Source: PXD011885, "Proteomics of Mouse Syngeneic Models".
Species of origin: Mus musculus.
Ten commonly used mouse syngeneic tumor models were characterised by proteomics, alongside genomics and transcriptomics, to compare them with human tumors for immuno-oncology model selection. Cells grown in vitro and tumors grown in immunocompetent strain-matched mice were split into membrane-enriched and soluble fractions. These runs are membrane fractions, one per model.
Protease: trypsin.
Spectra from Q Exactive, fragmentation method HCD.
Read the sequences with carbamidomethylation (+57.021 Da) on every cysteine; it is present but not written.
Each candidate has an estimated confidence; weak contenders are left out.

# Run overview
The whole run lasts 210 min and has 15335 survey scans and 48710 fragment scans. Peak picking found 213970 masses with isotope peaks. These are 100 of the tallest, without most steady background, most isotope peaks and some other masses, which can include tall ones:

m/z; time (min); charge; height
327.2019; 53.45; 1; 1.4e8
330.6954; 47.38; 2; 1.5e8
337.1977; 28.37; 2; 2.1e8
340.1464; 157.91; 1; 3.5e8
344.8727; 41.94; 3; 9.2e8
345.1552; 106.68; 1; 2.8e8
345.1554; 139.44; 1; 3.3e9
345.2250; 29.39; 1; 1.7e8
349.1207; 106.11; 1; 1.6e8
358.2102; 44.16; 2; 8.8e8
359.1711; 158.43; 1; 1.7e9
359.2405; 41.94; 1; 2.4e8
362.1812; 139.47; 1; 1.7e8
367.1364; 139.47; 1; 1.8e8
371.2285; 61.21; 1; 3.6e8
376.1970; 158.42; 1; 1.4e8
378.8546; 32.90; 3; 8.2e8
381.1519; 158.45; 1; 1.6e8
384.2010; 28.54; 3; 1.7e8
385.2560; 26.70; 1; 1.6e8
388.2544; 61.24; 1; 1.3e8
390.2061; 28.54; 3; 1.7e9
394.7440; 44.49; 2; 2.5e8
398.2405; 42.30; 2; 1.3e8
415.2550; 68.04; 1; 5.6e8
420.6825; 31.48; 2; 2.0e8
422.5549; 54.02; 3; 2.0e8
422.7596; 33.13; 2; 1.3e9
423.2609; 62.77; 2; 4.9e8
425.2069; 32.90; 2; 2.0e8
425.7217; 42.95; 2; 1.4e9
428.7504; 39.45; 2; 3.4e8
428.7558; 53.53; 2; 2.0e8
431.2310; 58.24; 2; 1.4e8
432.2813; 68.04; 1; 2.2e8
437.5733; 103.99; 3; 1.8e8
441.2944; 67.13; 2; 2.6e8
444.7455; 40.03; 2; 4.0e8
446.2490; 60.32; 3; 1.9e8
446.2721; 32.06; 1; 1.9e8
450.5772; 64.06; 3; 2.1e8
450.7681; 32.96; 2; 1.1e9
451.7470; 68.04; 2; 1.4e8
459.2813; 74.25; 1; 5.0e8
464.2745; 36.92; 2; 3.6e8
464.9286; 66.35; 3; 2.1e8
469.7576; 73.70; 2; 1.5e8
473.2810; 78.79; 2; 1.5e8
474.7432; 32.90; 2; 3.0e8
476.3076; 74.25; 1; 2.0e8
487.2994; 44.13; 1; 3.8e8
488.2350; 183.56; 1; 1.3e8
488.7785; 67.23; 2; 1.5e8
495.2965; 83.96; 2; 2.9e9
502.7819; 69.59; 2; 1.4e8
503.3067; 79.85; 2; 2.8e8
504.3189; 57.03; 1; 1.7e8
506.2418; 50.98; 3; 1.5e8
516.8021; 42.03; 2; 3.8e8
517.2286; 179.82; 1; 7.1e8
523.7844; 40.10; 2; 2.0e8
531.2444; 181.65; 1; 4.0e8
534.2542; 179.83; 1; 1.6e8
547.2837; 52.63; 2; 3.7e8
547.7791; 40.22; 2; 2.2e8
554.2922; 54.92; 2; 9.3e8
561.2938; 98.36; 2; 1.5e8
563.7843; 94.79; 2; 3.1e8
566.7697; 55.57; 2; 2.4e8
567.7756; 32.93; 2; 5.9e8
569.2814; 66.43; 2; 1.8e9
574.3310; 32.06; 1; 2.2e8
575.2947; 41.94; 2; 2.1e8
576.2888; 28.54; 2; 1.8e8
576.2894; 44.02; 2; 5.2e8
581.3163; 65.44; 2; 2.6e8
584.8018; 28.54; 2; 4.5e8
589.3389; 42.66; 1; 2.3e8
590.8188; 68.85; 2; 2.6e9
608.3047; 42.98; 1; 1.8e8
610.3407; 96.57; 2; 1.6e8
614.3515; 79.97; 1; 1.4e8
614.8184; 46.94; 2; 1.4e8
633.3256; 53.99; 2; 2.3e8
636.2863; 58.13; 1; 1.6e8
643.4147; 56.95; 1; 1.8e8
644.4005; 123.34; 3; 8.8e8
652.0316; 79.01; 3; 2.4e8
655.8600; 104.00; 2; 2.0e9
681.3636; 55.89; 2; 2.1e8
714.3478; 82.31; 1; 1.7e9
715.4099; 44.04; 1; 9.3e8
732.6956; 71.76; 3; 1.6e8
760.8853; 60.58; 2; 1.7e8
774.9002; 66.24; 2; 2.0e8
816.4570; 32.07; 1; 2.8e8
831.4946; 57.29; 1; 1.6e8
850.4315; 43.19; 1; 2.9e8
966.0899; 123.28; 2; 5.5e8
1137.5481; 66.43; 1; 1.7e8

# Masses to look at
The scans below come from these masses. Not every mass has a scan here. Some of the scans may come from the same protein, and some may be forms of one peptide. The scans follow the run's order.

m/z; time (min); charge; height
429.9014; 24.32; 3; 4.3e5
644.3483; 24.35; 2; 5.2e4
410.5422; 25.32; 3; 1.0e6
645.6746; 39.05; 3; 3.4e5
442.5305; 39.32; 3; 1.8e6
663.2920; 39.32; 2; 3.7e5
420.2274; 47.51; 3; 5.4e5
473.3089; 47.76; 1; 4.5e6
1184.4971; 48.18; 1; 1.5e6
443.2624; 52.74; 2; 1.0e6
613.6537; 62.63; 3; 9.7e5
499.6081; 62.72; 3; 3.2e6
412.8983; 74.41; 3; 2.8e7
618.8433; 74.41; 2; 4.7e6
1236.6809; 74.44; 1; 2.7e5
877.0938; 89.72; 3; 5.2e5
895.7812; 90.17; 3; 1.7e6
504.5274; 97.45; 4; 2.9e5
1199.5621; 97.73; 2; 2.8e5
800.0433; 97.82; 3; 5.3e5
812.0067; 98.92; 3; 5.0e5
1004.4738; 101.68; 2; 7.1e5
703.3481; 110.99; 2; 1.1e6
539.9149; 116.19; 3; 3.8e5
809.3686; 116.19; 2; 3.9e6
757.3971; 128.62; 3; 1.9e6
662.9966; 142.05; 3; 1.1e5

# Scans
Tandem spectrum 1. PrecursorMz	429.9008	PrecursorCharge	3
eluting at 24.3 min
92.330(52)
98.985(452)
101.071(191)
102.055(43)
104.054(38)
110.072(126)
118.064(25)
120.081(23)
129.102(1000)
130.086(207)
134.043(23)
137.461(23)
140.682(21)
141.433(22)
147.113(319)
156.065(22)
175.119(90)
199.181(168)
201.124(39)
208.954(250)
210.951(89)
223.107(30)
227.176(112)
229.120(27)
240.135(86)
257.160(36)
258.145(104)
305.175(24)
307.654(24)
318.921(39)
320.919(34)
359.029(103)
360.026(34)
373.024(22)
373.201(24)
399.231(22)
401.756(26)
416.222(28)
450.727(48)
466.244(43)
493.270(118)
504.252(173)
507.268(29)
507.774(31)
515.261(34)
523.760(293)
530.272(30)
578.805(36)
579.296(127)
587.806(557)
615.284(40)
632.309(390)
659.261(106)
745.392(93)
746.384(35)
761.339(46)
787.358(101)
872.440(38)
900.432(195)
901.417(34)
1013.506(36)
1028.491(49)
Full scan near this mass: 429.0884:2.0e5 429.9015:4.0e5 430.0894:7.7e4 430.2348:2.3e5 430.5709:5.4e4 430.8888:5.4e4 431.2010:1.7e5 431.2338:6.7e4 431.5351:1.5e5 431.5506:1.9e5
Proposed sequence: IKDREEEIQK
How sure: 95%
Identified fragments:
101.071: immonium Q
102.055: immonium E
129.102: y1-H2O
130.086: y1-NH3
147.113: y1
257.160: b4(2+)
258.145: y2-NH3
450.727: b7(2+)
466.244: y7(2+)
507.268: b8(2+)
507.774: b8(2+) iso1
523.760: y8(2+)
578.805: y9-H2O(2+)
579.296: y9-NH3(2+)
587.806: y9(2+)
900.432: b7
1028.491: y8-H2O

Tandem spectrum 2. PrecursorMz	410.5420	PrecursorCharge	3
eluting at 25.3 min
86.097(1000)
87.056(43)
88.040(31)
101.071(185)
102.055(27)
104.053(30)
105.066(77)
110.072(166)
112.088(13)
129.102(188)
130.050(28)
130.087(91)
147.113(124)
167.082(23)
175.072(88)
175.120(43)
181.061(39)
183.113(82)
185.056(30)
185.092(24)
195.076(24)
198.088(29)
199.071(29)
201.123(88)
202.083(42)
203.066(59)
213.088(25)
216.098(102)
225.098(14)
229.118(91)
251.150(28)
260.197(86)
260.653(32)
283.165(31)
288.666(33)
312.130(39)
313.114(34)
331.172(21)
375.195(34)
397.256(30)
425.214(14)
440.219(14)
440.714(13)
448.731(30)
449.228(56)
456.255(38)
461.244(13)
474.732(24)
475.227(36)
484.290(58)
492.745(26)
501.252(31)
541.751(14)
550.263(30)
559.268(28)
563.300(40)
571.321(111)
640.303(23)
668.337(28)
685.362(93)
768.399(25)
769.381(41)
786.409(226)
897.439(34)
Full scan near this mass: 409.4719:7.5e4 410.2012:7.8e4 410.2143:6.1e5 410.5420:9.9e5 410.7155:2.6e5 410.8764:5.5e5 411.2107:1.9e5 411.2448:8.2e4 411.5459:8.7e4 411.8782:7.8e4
Proposed sequence: IDSQTNSSHLK
How sure: 99%
Identified fragments:
86.097: immonium L/I
87.056: immonium N
88.040: immonium D
101.071: immonium Q
110.072: immonium H
129.102: y1-H2O
130.087: y1-NH3
147.113: y1
175.072: int SS
185.056: int DS-H2O
198.088: int SQ-H2O
201.123: a2
202.083: int NS
203.066: int DS
216.098: int SQ
225.098: int SH
229.118: b2
251.150: int HL
260.197: y2
312.130: int SSH
397.256: y3
425.214: int SSHL
448.731: y8-H2O(2+)
449.228: y8-NH3(2+)
484.290: y4
492.745: y9-NH3(2+)
501.252: y9(2+)
571.321: y5
668.337: y6-NH3
685.362: y6
768.399: y7-H2O
769.381: y7-NH3
786.409: y7
897.439: y8-NH3

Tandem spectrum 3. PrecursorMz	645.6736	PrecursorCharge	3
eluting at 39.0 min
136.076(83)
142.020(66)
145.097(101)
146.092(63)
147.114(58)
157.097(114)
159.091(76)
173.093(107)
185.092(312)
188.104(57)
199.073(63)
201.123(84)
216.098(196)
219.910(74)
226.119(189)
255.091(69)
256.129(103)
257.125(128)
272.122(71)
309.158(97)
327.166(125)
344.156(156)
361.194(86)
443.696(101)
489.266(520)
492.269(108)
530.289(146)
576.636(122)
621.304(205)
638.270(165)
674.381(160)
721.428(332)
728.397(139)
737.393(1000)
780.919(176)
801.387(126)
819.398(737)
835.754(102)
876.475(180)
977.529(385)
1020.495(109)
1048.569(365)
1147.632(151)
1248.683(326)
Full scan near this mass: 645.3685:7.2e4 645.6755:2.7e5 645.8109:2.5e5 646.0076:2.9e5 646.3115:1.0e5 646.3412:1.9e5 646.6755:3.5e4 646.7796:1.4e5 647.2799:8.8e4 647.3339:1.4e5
Proposed sequence: ATTTSPQTVATTTGKPSASK
How sure: 99%
Identified fragments:
145.097: a2
147.114: y1
157.097: int SP-CO
173.093: b2
185.092: int SP
201.123: int TV
226.119: int PQ
256.129: b3-H2O
309.158: int PQT-H2O
327.166: int PQT
489.266: y5
674.381: y7
728.397: y15-H2O(2+)
737.393: y15(2+)
780.919: y16(2+)
876.475: y9
977.529: y10
1048.569: y11
1147.632: y12
1248.683: y13

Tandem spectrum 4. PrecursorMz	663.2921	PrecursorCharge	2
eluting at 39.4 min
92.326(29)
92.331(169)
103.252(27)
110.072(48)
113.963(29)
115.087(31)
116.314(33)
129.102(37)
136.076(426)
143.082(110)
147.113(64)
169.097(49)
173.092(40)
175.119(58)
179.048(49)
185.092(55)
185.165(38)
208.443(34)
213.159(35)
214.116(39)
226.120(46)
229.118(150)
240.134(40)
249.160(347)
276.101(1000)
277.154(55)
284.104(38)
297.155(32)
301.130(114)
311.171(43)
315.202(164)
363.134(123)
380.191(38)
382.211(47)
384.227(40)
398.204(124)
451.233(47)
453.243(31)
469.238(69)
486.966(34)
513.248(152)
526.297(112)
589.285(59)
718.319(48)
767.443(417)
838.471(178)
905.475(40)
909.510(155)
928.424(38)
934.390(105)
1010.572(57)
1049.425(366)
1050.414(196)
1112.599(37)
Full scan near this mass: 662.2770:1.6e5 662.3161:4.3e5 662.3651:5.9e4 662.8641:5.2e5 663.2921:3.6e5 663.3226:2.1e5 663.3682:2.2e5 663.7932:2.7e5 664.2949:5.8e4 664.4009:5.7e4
Proposed sequence: YLDSEEYHNR
How sure: 99%
Identified fragments:
110.072: immonium H
136.076: immonium Y
175.119: y1
249.160: a2
277.154: b2
589.285: y4
718.319: y5
934.390: y7
1049.425: y8

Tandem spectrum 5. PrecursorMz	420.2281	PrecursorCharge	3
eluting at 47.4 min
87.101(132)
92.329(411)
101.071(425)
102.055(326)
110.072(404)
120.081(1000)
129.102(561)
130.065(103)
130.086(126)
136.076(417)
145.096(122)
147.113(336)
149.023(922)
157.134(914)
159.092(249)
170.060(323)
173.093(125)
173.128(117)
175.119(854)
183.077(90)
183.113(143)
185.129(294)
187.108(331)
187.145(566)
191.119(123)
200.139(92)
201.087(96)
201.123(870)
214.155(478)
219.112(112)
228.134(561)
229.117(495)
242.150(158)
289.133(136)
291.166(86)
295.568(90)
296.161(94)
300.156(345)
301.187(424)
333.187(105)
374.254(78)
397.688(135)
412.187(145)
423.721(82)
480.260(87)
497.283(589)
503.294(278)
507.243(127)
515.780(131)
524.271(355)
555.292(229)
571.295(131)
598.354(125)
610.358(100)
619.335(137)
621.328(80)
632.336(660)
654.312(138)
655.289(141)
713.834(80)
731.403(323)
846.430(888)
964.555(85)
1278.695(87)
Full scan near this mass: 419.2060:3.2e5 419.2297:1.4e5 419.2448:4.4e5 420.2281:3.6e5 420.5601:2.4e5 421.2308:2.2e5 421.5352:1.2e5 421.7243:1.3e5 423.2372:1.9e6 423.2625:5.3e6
Proposed sequence: VEAIDVEEAKR
How sure: 99%
Identified fragments:
102.055: immonium E
175.119: y1
201.123: a2
229.117: b2
300.156: b3
374.254: y3
423.721: y7(2+)
480.260: y8(2+)
503.294: y4
515.780: y9(2+)
571.295: y10-H2O(2+)
632.336: y5
731.403: y6
846.430: y7

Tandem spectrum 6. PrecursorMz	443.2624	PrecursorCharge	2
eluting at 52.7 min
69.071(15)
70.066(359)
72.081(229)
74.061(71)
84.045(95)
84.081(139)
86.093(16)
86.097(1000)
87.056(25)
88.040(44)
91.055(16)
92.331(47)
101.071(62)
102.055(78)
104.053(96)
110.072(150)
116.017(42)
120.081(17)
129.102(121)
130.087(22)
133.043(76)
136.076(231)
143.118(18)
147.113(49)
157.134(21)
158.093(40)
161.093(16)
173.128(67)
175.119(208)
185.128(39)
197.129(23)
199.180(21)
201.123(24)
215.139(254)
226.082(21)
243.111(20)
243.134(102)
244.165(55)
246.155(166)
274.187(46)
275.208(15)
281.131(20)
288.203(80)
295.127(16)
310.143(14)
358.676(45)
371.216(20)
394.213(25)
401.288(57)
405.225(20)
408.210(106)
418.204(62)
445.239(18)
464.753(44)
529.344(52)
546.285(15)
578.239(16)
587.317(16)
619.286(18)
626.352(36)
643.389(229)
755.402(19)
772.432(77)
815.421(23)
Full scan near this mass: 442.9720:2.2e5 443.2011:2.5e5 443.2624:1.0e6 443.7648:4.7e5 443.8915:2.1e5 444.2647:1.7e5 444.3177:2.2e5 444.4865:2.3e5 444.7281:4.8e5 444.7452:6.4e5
Proposed sequence: LENQLLR
How sure: 99%
Identified fragments:
84.045: immonium E-H2O
86.097: immonium L/I
87.056: immonium N
101.071: immonium Q
102.055: immonium E
158.093: y1-NH3
175.119: y1
215.139: a2
243.111: int NQ
243.134: b2
288.203: y2
401.288: y3
529.344: y4
643.389: y5
755.402: y6-NH3
772.432: y6

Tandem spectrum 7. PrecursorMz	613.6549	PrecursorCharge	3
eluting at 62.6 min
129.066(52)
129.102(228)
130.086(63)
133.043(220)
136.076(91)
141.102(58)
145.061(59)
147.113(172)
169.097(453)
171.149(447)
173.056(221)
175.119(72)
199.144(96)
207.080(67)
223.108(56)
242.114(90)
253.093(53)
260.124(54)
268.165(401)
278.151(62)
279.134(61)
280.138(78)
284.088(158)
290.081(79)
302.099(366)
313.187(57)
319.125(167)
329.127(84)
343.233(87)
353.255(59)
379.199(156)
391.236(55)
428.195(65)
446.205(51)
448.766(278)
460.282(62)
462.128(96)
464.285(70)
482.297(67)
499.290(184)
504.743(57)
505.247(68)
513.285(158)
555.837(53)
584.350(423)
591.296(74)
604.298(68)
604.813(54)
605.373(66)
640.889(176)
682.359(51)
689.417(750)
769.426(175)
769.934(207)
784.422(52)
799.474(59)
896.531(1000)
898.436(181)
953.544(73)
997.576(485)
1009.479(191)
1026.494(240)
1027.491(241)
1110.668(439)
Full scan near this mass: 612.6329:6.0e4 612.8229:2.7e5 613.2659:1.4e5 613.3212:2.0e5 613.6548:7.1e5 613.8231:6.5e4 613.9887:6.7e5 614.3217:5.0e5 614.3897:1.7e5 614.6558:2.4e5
Proposed sequence: DGECPAVITPSKPLAQR
How sure: 99%
Identified fragments:
133.043: immonium C(cam)
141.102: int PA-CO
145.061: a2
169.097: int PA
173.056: b2
175.119: y1
268.165: int PAV
284.088: b3-H2O
290.081: int EC
302.099: b3
313.187: int PSK
329.127: int CPA
391.236: y7-H2O(2+)
428.195: int CPAV
448.766: y8(2+)
462.128: b4
482.297: int PAVIT
499.290: y9(2+)
513.285: y14(3+)
555.837: y10(2+)
584.350: y5
605.373: y11(2+)
640.889: y12(2+)
689.417: y13(2+)
769.426: y14(2+)
769.934: y14(2+) iso1
799.474: y7
896.531: y8
997.576: y9
1110.668: y10

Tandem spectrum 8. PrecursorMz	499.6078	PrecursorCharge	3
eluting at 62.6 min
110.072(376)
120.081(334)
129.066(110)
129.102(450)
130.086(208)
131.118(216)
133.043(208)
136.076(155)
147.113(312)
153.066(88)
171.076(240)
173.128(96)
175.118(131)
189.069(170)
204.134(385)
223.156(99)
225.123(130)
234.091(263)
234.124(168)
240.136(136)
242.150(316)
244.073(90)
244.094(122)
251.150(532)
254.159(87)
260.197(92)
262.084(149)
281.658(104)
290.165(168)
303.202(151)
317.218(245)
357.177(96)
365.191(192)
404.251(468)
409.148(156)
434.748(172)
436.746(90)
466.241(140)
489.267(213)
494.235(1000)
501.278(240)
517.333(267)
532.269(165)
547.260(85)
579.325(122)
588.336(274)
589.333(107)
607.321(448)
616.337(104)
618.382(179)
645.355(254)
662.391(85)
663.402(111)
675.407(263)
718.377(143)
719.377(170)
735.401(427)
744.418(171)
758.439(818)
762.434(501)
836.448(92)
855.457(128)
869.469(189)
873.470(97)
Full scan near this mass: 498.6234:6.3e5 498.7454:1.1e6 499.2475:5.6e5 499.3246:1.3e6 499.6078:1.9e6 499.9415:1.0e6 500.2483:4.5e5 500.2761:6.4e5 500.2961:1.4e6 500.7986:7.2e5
Proposed sequence: LHNELQSGTLSLGK
How sure: 99%
Identified fragments:
110.072: immonium H
129.102: y1-H2O
130.086: y1-NH3
147.113: y1
204.134: y2
223.156: a2
242.150: int LQ
244.094: int NE
251.150: b2
317.218: y3
357.177: int NEL
365.191: b3
404.251: y4
436.746: y9-H2O(2+)
466.241: a4
494.235: b4
517.333: y5
579.325: a5
607.321: b5
618.382: y6
675.407: y7
744.418: y8-H2O
762.434: y8
873.470: y9-NH3

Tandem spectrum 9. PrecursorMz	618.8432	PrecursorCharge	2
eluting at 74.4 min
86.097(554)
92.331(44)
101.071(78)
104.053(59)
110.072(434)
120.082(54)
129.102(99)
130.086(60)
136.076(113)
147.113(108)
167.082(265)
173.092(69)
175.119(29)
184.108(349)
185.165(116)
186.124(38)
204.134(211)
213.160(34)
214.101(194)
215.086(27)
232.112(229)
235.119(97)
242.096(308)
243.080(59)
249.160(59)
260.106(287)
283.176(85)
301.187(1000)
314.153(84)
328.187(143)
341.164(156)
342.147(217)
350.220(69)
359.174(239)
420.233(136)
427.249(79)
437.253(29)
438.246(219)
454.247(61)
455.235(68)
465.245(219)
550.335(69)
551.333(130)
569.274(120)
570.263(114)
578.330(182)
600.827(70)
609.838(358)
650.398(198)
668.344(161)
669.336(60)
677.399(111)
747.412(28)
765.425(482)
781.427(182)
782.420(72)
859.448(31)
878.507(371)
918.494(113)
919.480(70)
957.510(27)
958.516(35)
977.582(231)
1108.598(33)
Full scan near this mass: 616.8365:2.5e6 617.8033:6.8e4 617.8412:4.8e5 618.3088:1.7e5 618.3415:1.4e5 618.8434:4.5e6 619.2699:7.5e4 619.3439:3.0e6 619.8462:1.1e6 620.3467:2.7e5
Proposed sequence: QMVIDVLHPGK
How sure: 99%
Identified fragments:
86.097: immonium L/I
101.071: a1
104.053: immonium M
110.072: immonium H
129.102: y1-H2O
130.086: y1-NH3
147.113: y1
185.165: int VI-CO
186.124: y2-H2O
204.134: y2
213.160: int VI
232.112: a2
235.119: int HP
242.096: b2-H2O
243.080: b2-NH3
260.106: b2
283.176: y3-H2O
301.187: y3
328.187: int VID
341.164: b3-H2O
342.147: b3-NH3
350.220: int VLH
359.174: b3
420.233: y4-H2O
438.246: y4
454.247: b4-H2O
455.235: b4-NH3
465.245: int DVLH
551.333: y5
569.274: b5-H2O
570.263: b5-NH3
609.838: precursor-H2O(2+)
650.398: y6
668.344: b6-H2O
747.412: y7-H2O
765.425: y7
781.427: b7-H2O
782.420: b7-NH3
878.507: y8
918.494: b8-H2O
919.480: b8-NH3
977.582: y9

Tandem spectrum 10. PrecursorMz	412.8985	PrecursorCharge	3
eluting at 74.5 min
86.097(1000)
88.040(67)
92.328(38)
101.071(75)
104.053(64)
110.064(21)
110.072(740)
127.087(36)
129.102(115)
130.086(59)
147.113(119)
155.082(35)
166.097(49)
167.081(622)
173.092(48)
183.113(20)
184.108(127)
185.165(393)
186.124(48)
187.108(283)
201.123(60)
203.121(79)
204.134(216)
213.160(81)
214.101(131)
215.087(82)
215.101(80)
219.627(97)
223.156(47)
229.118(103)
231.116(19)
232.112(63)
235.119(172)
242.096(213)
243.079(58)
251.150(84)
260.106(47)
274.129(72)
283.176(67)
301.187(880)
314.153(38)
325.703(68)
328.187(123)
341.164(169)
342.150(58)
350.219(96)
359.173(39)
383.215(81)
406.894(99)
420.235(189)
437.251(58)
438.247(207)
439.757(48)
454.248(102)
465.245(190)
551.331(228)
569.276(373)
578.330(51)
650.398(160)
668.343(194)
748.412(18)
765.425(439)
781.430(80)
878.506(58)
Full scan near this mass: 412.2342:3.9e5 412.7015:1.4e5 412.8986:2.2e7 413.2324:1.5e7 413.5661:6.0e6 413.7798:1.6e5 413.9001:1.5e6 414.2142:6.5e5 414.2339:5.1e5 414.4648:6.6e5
The same neutral mass as scan 9, in a different charge state and at about the same time. The peaks in common include scan 9's y1, y2, y3, y4, y5, y6, y7 and y8.
Proposed sequence: QMVIDVLHPGK
How sure: 99%
Identified fragments:
86.097: immonium L/I
88.040: immonium D
101.071: a1
104.053: immonium M
110.072: immonium H
127.087: int PG-CO
129.102: y1-H2O
130.086: y1-NH3
147.113: y1
155.082: int PG
185.165: int VI-CO
186.124: y2-H2O
187.108: y2-NH3
201.123: int ID-CO
203.121: int MV-CO
204.134: y2
213.160: int VI
215.101: int DV
219.627: y4(2+)
223.156: int LH-CO
229.118: int ID
231.116: int MV
232.112: a2
235.119: int HP
242.096: b2-H2O
243.079: b2-NH3
251.150: int LH
260.106: b2
283.176: y3-H2O
301.187: y3
325.703: y6(2+)
328.187: int VID
341.164: b3-H2O
342.150: b3-NH3
350.219: int VLH
359.173: b3
383.215: y7(2+)
406.894: precursor-H2O(3+)
420.235: y4-H2O
438.247: y4
439.757: y8(2+)
454.248: b4-H2O
465.245: int DVLH
551.331: y5
569.276: b5-H2O
650.398: y6
668.343: b6-H2O
765.425: y7
781.430: b7-H2O
878.506: y8

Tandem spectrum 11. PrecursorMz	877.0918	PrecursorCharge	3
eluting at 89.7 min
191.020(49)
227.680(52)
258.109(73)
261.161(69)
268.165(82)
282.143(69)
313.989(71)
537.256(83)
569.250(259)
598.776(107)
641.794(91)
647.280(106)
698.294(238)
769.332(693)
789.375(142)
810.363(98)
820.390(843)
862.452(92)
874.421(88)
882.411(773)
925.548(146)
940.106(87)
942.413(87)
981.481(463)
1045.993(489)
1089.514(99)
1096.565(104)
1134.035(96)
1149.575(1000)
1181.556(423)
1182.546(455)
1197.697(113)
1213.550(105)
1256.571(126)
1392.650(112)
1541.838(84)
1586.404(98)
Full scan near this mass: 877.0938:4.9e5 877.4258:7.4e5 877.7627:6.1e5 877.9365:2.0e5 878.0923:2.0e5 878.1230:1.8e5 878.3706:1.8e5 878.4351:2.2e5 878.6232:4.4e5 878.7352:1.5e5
Proposed sequence: LGPPSSPSAADKEENPAVLAESCFR
How sure: 90%
Identified fragments:
258.109: int AAD
268.165: b3
282.143: int PPS
569.250: y4
698.294: y5
769.332: y6
789.375: b16(2+)
820.390: y23(3+)
874.421: b18(2+)
882.411: y7
981.481: y8
1045.993: y19(2+)
1089.514: y20(2+)
1149.575: y10
1181.556: y22(2+)
1392.650: y12

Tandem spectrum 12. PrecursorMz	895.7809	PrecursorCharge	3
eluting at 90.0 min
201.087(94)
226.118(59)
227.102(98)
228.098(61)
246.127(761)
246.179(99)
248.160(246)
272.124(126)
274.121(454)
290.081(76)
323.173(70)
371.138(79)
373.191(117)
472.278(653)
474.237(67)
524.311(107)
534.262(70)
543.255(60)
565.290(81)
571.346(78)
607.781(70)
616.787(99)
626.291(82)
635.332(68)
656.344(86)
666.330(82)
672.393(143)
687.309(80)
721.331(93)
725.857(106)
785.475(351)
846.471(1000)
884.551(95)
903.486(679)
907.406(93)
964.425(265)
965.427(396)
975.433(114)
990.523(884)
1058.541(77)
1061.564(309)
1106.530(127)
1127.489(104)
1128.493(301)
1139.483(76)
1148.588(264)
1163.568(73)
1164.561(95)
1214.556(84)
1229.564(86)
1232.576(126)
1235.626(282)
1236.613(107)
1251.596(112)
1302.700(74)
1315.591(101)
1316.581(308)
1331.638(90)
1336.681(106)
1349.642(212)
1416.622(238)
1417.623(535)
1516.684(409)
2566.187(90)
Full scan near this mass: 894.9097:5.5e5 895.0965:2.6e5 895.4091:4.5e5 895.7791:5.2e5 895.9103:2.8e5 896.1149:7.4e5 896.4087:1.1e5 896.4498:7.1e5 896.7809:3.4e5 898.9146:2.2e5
Proposed sequence: ECVAPHIADIGSVTSSASGPPQYITK
How sure: 90%
Identified fragments:
226.118: int PQ
248.160: y2
290.081: b2
323.173: int PPQ
371.138: b3-H2O
524.311: y4
616.787: b12-H2O(2+)
635.332: y5-NH3
666.330: b13-H2O(2+)
725.857: b14(2+)
846.471: y7
903.486: y8
975.433: b9-H2O
990.523: y9
1061.564: y10
1106.530: b10
1148.588: y11
1163.568: b11
1232.576: b12-H2O
1235.626: y12
1331.638: b13-H2O
1336.681: y13
1349.642: b13

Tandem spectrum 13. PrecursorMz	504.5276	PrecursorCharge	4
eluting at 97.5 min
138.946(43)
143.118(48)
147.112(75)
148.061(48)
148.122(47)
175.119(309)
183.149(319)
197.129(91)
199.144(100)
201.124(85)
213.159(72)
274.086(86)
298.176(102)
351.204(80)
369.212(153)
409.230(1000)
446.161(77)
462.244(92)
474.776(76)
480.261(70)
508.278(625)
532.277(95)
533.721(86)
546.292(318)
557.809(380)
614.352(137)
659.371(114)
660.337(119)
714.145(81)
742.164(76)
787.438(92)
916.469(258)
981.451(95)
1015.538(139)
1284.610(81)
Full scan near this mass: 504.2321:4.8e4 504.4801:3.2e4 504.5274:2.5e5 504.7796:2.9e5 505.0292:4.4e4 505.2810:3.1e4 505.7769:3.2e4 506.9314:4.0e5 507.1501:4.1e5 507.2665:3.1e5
Proposed sequence: GAPISAYQIVVEQLHPHR
How sure: 99%
Identified fragments:
175.119: y1
199.144: int VV
201.124: int IS
213.159: int IV
298.176: int PIS
369.212: int APIS
409.230: y3
508.278: y8(2+)
532.277: int PISAY
546.292: y4
557.809: y9(2+)
614.352: y10(2+)
659.371: y5
660.337: b7
787.438: y6
916.469: y7
1015.538: y8

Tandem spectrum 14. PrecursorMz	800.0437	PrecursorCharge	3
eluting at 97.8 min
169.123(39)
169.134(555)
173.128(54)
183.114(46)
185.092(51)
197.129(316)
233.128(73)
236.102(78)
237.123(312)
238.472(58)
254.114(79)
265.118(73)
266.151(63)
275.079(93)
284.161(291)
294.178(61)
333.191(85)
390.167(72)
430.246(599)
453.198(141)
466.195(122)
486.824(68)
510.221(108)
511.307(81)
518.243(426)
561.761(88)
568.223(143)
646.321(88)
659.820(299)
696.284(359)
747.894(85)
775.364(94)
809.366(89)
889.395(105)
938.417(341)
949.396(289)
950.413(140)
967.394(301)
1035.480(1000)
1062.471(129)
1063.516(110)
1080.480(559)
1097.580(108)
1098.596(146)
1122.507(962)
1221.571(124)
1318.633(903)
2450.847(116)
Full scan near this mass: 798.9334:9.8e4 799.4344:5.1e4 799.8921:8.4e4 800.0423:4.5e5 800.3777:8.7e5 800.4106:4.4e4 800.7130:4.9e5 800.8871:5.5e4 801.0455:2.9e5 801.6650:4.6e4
Proposed sequence: GPPEEDAPSSLPVSPYESEPWK
How sure: 99%
Identified fragments:
169.134: int PV-CO
185.092: int PS
197.129: int PV
266.151: int PVS-H2O
284.161: int PVS
333.191: y2
390.167: int PYE
430.246: y3
453.198: int PPEE
510.221: b5
518.243: y8(2+)
561.761: y9(2+)
568.223: int PPEED
646.321: y5
659.820: y11(2+)
696.284: b7
775.364: y6
938.417: y7
949.396: b10-H2O
967.394: b10
1035.480: y8
1062.471: b11-H2O
1080.480: b11
1122.507: y9
1221.571: y10
1318.633: y11

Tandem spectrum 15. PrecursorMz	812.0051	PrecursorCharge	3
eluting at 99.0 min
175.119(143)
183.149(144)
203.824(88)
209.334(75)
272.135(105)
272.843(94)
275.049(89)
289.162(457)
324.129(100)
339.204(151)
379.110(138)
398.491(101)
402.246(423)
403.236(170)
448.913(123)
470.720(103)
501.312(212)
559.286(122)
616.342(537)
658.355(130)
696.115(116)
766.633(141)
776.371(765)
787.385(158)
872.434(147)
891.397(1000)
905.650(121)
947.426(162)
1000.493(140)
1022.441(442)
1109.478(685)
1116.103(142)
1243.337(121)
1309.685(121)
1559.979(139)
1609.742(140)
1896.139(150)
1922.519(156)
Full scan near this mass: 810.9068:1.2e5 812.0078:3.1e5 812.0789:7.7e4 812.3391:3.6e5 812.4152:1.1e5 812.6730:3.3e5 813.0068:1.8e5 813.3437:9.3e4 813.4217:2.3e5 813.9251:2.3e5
Proposed sequence: YGPIQVECMSCSMDCDVINR
How sure: 99%
Identified fragments:
175.119: y1
272.135: y2-NH3
289.162: y2
339.204: int PIQ
379.110: int CMS
402.246: y3
501.312: y4
559.286: b5
616.342: y5
658.355: b6
776.371: y6
891.397: y7
947.426: b8
1022.441: y8
1109.478: y9

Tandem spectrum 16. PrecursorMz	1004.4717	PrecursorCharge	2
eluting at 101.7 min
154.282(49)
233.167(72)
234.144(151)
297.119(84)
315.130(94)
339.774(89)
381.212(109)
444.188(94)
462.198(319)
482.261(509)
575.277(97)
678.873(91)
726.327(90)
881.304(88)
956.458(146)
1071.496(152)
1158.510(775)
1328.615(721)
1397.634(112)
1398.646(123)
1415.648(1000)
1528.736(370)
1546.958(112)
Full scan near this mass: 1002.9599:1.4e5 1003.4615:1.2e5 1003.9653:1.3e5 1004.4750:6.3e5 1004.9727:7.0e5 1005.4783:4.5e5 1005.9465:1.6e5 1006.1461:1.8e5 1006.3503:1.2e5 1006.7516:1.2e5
Proposed sequence: SSGTFLSGLSDCTNVTFSK
How sure: 99%
Identified fragments:
234.144: y2
315.130: b4-H2O
381.212: y3
462.198: b5-H2O
482.261: y4
575.277: b6-H2O
956.458: y8
1071.496: y9
1158.510: y10
1328.615: y12
1397.634: y13-H2O
1398.646: y13-H2O iso1
1415.648: y13
1528.736: y14

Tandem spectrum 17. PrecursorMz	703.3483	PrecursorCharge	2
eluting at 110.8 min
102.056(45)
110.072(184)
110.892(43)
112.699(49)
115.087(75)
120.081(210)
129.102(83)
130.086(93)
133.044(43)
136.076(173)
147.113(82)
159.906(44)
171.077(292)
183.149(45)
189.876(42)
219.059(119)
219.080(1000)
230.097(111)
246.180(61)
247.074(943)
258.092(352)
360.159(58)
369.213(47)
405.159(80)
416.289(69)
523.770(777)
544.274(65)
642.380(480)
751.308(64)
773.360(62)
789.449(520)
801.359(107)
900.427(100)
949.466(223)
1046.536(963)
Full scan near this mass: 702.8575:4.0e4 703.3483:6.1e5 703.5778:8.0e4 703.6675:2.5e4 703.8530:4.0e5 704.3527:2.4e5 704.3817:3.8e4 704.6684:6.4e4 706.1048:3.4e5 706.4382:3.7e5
Proposed sequence: DMLPCFPEGLVK
How sure: 99%
Identified fragments:
102.056: immonium E
120.081: immonium F
129.102: y1-H2O
130.086: y1-NH3
133.044: immonium C(cam)
147.113: y1
219.080: a2
230.097: int PC-CO
246.180: y2
247.074: b2
258.092: int PC
360.159: b3
405.159: int PCF
416.289: y4
523.770: y9(2+)
642.380: y6
789.449: y7
949.466: y8
1046.536: y9

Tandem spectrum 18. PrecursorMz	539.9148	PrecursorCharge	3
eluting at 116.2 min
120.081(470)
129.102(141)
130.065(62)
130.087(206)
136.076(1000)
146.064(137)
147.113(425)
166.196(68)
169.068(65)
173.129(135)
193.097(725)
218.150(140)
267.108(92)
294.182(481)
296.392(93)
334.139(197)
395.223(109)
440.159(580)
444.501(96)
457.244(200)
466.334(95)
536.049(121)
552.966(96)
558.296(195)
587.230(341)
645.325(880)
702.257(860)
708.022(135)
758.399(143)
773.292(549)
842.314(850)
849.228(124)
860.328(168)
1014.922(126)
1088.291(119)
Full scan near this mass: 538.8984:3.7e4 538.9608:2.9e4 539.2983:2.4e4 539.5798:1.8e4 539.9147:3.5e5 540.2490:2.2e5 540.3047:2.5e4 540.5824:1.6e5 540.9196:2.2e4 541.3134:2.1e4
Proposed sequence: [+42.0106]-MEHFDASLSTYFK
How sure: 99%
Identified fragments:
120.081: immonium F
129.102: y1-H2O
130.087: y1-NH3
136.076: immonium Y
146.064: a1
147.113: y1
267.108: int EH
294.182: y2
334.139: int FDA
440.159: b3
457.244: y3
558.296: y4
587.230: b4
645.325: y5
702.257: b5
758.399: y6
773.292: b6
842.314: b7-H2O
860.328: b7

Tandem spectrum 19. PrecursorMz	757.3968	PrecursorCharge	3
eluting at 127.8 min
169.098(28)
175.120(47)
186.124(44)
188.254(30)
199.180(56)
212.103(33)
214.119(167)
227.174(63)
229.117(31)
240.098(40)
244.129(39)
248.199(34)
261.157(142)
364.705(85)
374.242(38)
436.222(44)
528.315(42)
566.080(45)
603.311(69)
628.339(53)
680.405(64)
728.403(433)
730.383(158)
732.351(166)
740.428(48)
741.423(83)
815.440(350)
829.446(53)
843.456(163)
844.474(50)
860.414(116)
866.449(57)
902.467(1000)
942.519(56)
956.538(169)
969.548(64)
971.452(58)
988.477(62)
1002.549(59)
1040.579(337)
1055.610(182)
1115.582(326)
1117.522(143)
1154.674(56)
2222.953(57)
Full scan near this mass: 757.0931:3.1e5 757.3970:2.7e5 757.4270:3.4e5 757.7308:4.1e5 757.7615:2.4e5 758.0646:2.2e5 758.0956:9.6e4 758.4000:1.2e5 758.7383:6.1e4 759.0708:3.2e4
Proposed sequence: KTPMGIILDALEQQEDNINK
How sure: 99%
Identified fragments:
244.129: y2-NH3
261.157: y2
374.242: y3
603.311: y5
628.339: b6
732.351: y6
741.423: b7
860.414: y7
969.548: b9
971.452: y8-NH3
988.477: y8
1040.579: b10
1117.522: y9
Probably co-isolated: ILGPLADYLVVNVSSPNTAGLR (3+, m/z 757.09): y1 175.120, b2 227.174, y7 728.403, y8 815.440, y9 902.467, b10 1055.610, y11 1115.582

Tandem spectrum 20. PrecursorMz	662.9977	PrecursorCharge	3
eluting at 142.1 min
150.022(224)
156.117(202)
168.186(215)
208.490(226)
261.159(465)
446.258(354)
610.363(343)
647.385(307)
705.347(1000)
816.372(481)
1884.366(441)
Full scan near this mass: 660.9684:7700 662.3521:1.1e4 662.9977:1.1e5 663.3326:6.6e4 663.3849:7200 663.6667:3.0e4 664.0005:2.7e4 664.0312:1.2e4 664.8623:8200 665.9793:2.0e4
Proposed sequence: LFLDFLEEFQGSDGEIK
How sure: 60%
Other contenders: something else, 40%
Identified fragments:
261.159: b2
446.258: y4
705.347: y7
816.372: y8-NH3

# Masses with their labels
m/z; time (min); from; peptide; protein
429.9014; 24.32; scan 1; IKDREEEIQK; Golga5
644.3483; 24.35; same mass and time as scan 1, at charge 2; IKDREEEIQK; Golga5
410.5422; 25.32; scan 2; IDSQTNSSHLK; Ptprk
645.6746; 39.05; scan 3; ATTTSPQTVATTTGKPSASK; Znf280c
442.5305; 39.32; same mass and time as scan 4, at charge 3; YLDSEEYHNR; Mrps18b
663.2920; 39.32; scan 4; YLDSEEYHNR; Mrps18b
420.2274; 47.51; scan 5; VEAIDVEEAKR; Mcm4
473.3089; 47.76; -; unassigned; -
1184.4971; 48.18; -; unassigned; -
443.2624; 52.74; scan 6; LENQLLR; Golga5 (or a close relative)
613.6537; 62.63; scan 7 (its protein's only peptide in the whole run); DGECPAVITPSKPLAQR; Slc44a2 (or a close relative) (rests on one peptide)
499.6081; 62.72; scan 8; LHNELQSGTLSLGK; Rrp12
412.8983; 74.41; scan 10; QMVIDVLHPGK; Rps24
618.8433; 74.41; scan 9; QMVIDVLHPGK; Rps24
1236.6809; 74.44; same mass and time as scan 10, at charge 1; QMVIDVLHPGK; Rps24
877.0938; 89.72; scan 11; LGPPSSPSAADKEENPAVLAESCFR; Efr3a
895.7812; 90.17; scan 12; ECVAPHIADIGSVTSSASGPPQYITK; Rrp12
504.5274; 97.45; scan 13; GAPISAYQIVVEQLHPHR; Ptprk
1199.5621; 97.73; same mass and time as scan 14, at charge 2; GPPEEDAPSSLPVSPYESEPWK; Mrps18b
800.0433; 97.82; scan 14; GPPEEDAPSSLPVSPYESEPWK; Mrps18b
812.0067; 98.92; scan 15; YGPIQVECMSCSMDCDVINR; Ptprk
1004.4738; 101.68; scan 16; SSGTFLSGLSDCTNVTFSK; Rrp12
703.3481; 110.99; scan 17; DMLPCFPEGLVK; Rrp12
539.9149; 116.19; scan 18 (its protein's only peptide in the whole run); [+42.0106]-MEHFDASLSTYFK; Elovl5 (rests on one peptide)
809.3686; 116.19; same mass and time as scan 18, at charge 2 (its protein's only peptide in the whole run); [+42.0106]-MEHFDASLSTYFK; Elovl5 (rests on one peptide)
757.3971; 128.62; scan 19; KTPMGIILDALEQQEDNINK; Arl6ip5
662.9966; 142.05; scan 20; LFLDFLEEFQGSDGEIK (uncertain); Mcm6, if the peptide is right

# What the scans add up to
- Scans 1 and 6: 2 peptides of Golgin subfamily A member 5 (Golga5, Q9QYE6). These scans cover residues 227-233 and 558-567 of its 729 residues. 1 of the peptides could also come from a close relative.
- Scans 2, 13 and 15: 3 peptides of Receptor-type tyrosine-protein phosphatase kappa (Ptprk, P35822). These scans cover residues 623-640, 1182-1192 and 1312-1331 of its 1457 residues.
- Scans 4 and 14: 2 peptides of Small ribosomal subunit protein mS40 (Mrps18b, Q99N84). These scans cover residues 34-65 of its 254 residues.
- Scans 8, 12, 16 and 17: 4 peptides of RRP12-like protein (Rrp12, Q6P5B0). These scans cover residues 58-71, 91-109, 314-325 and 446-471 of its 1295 residues.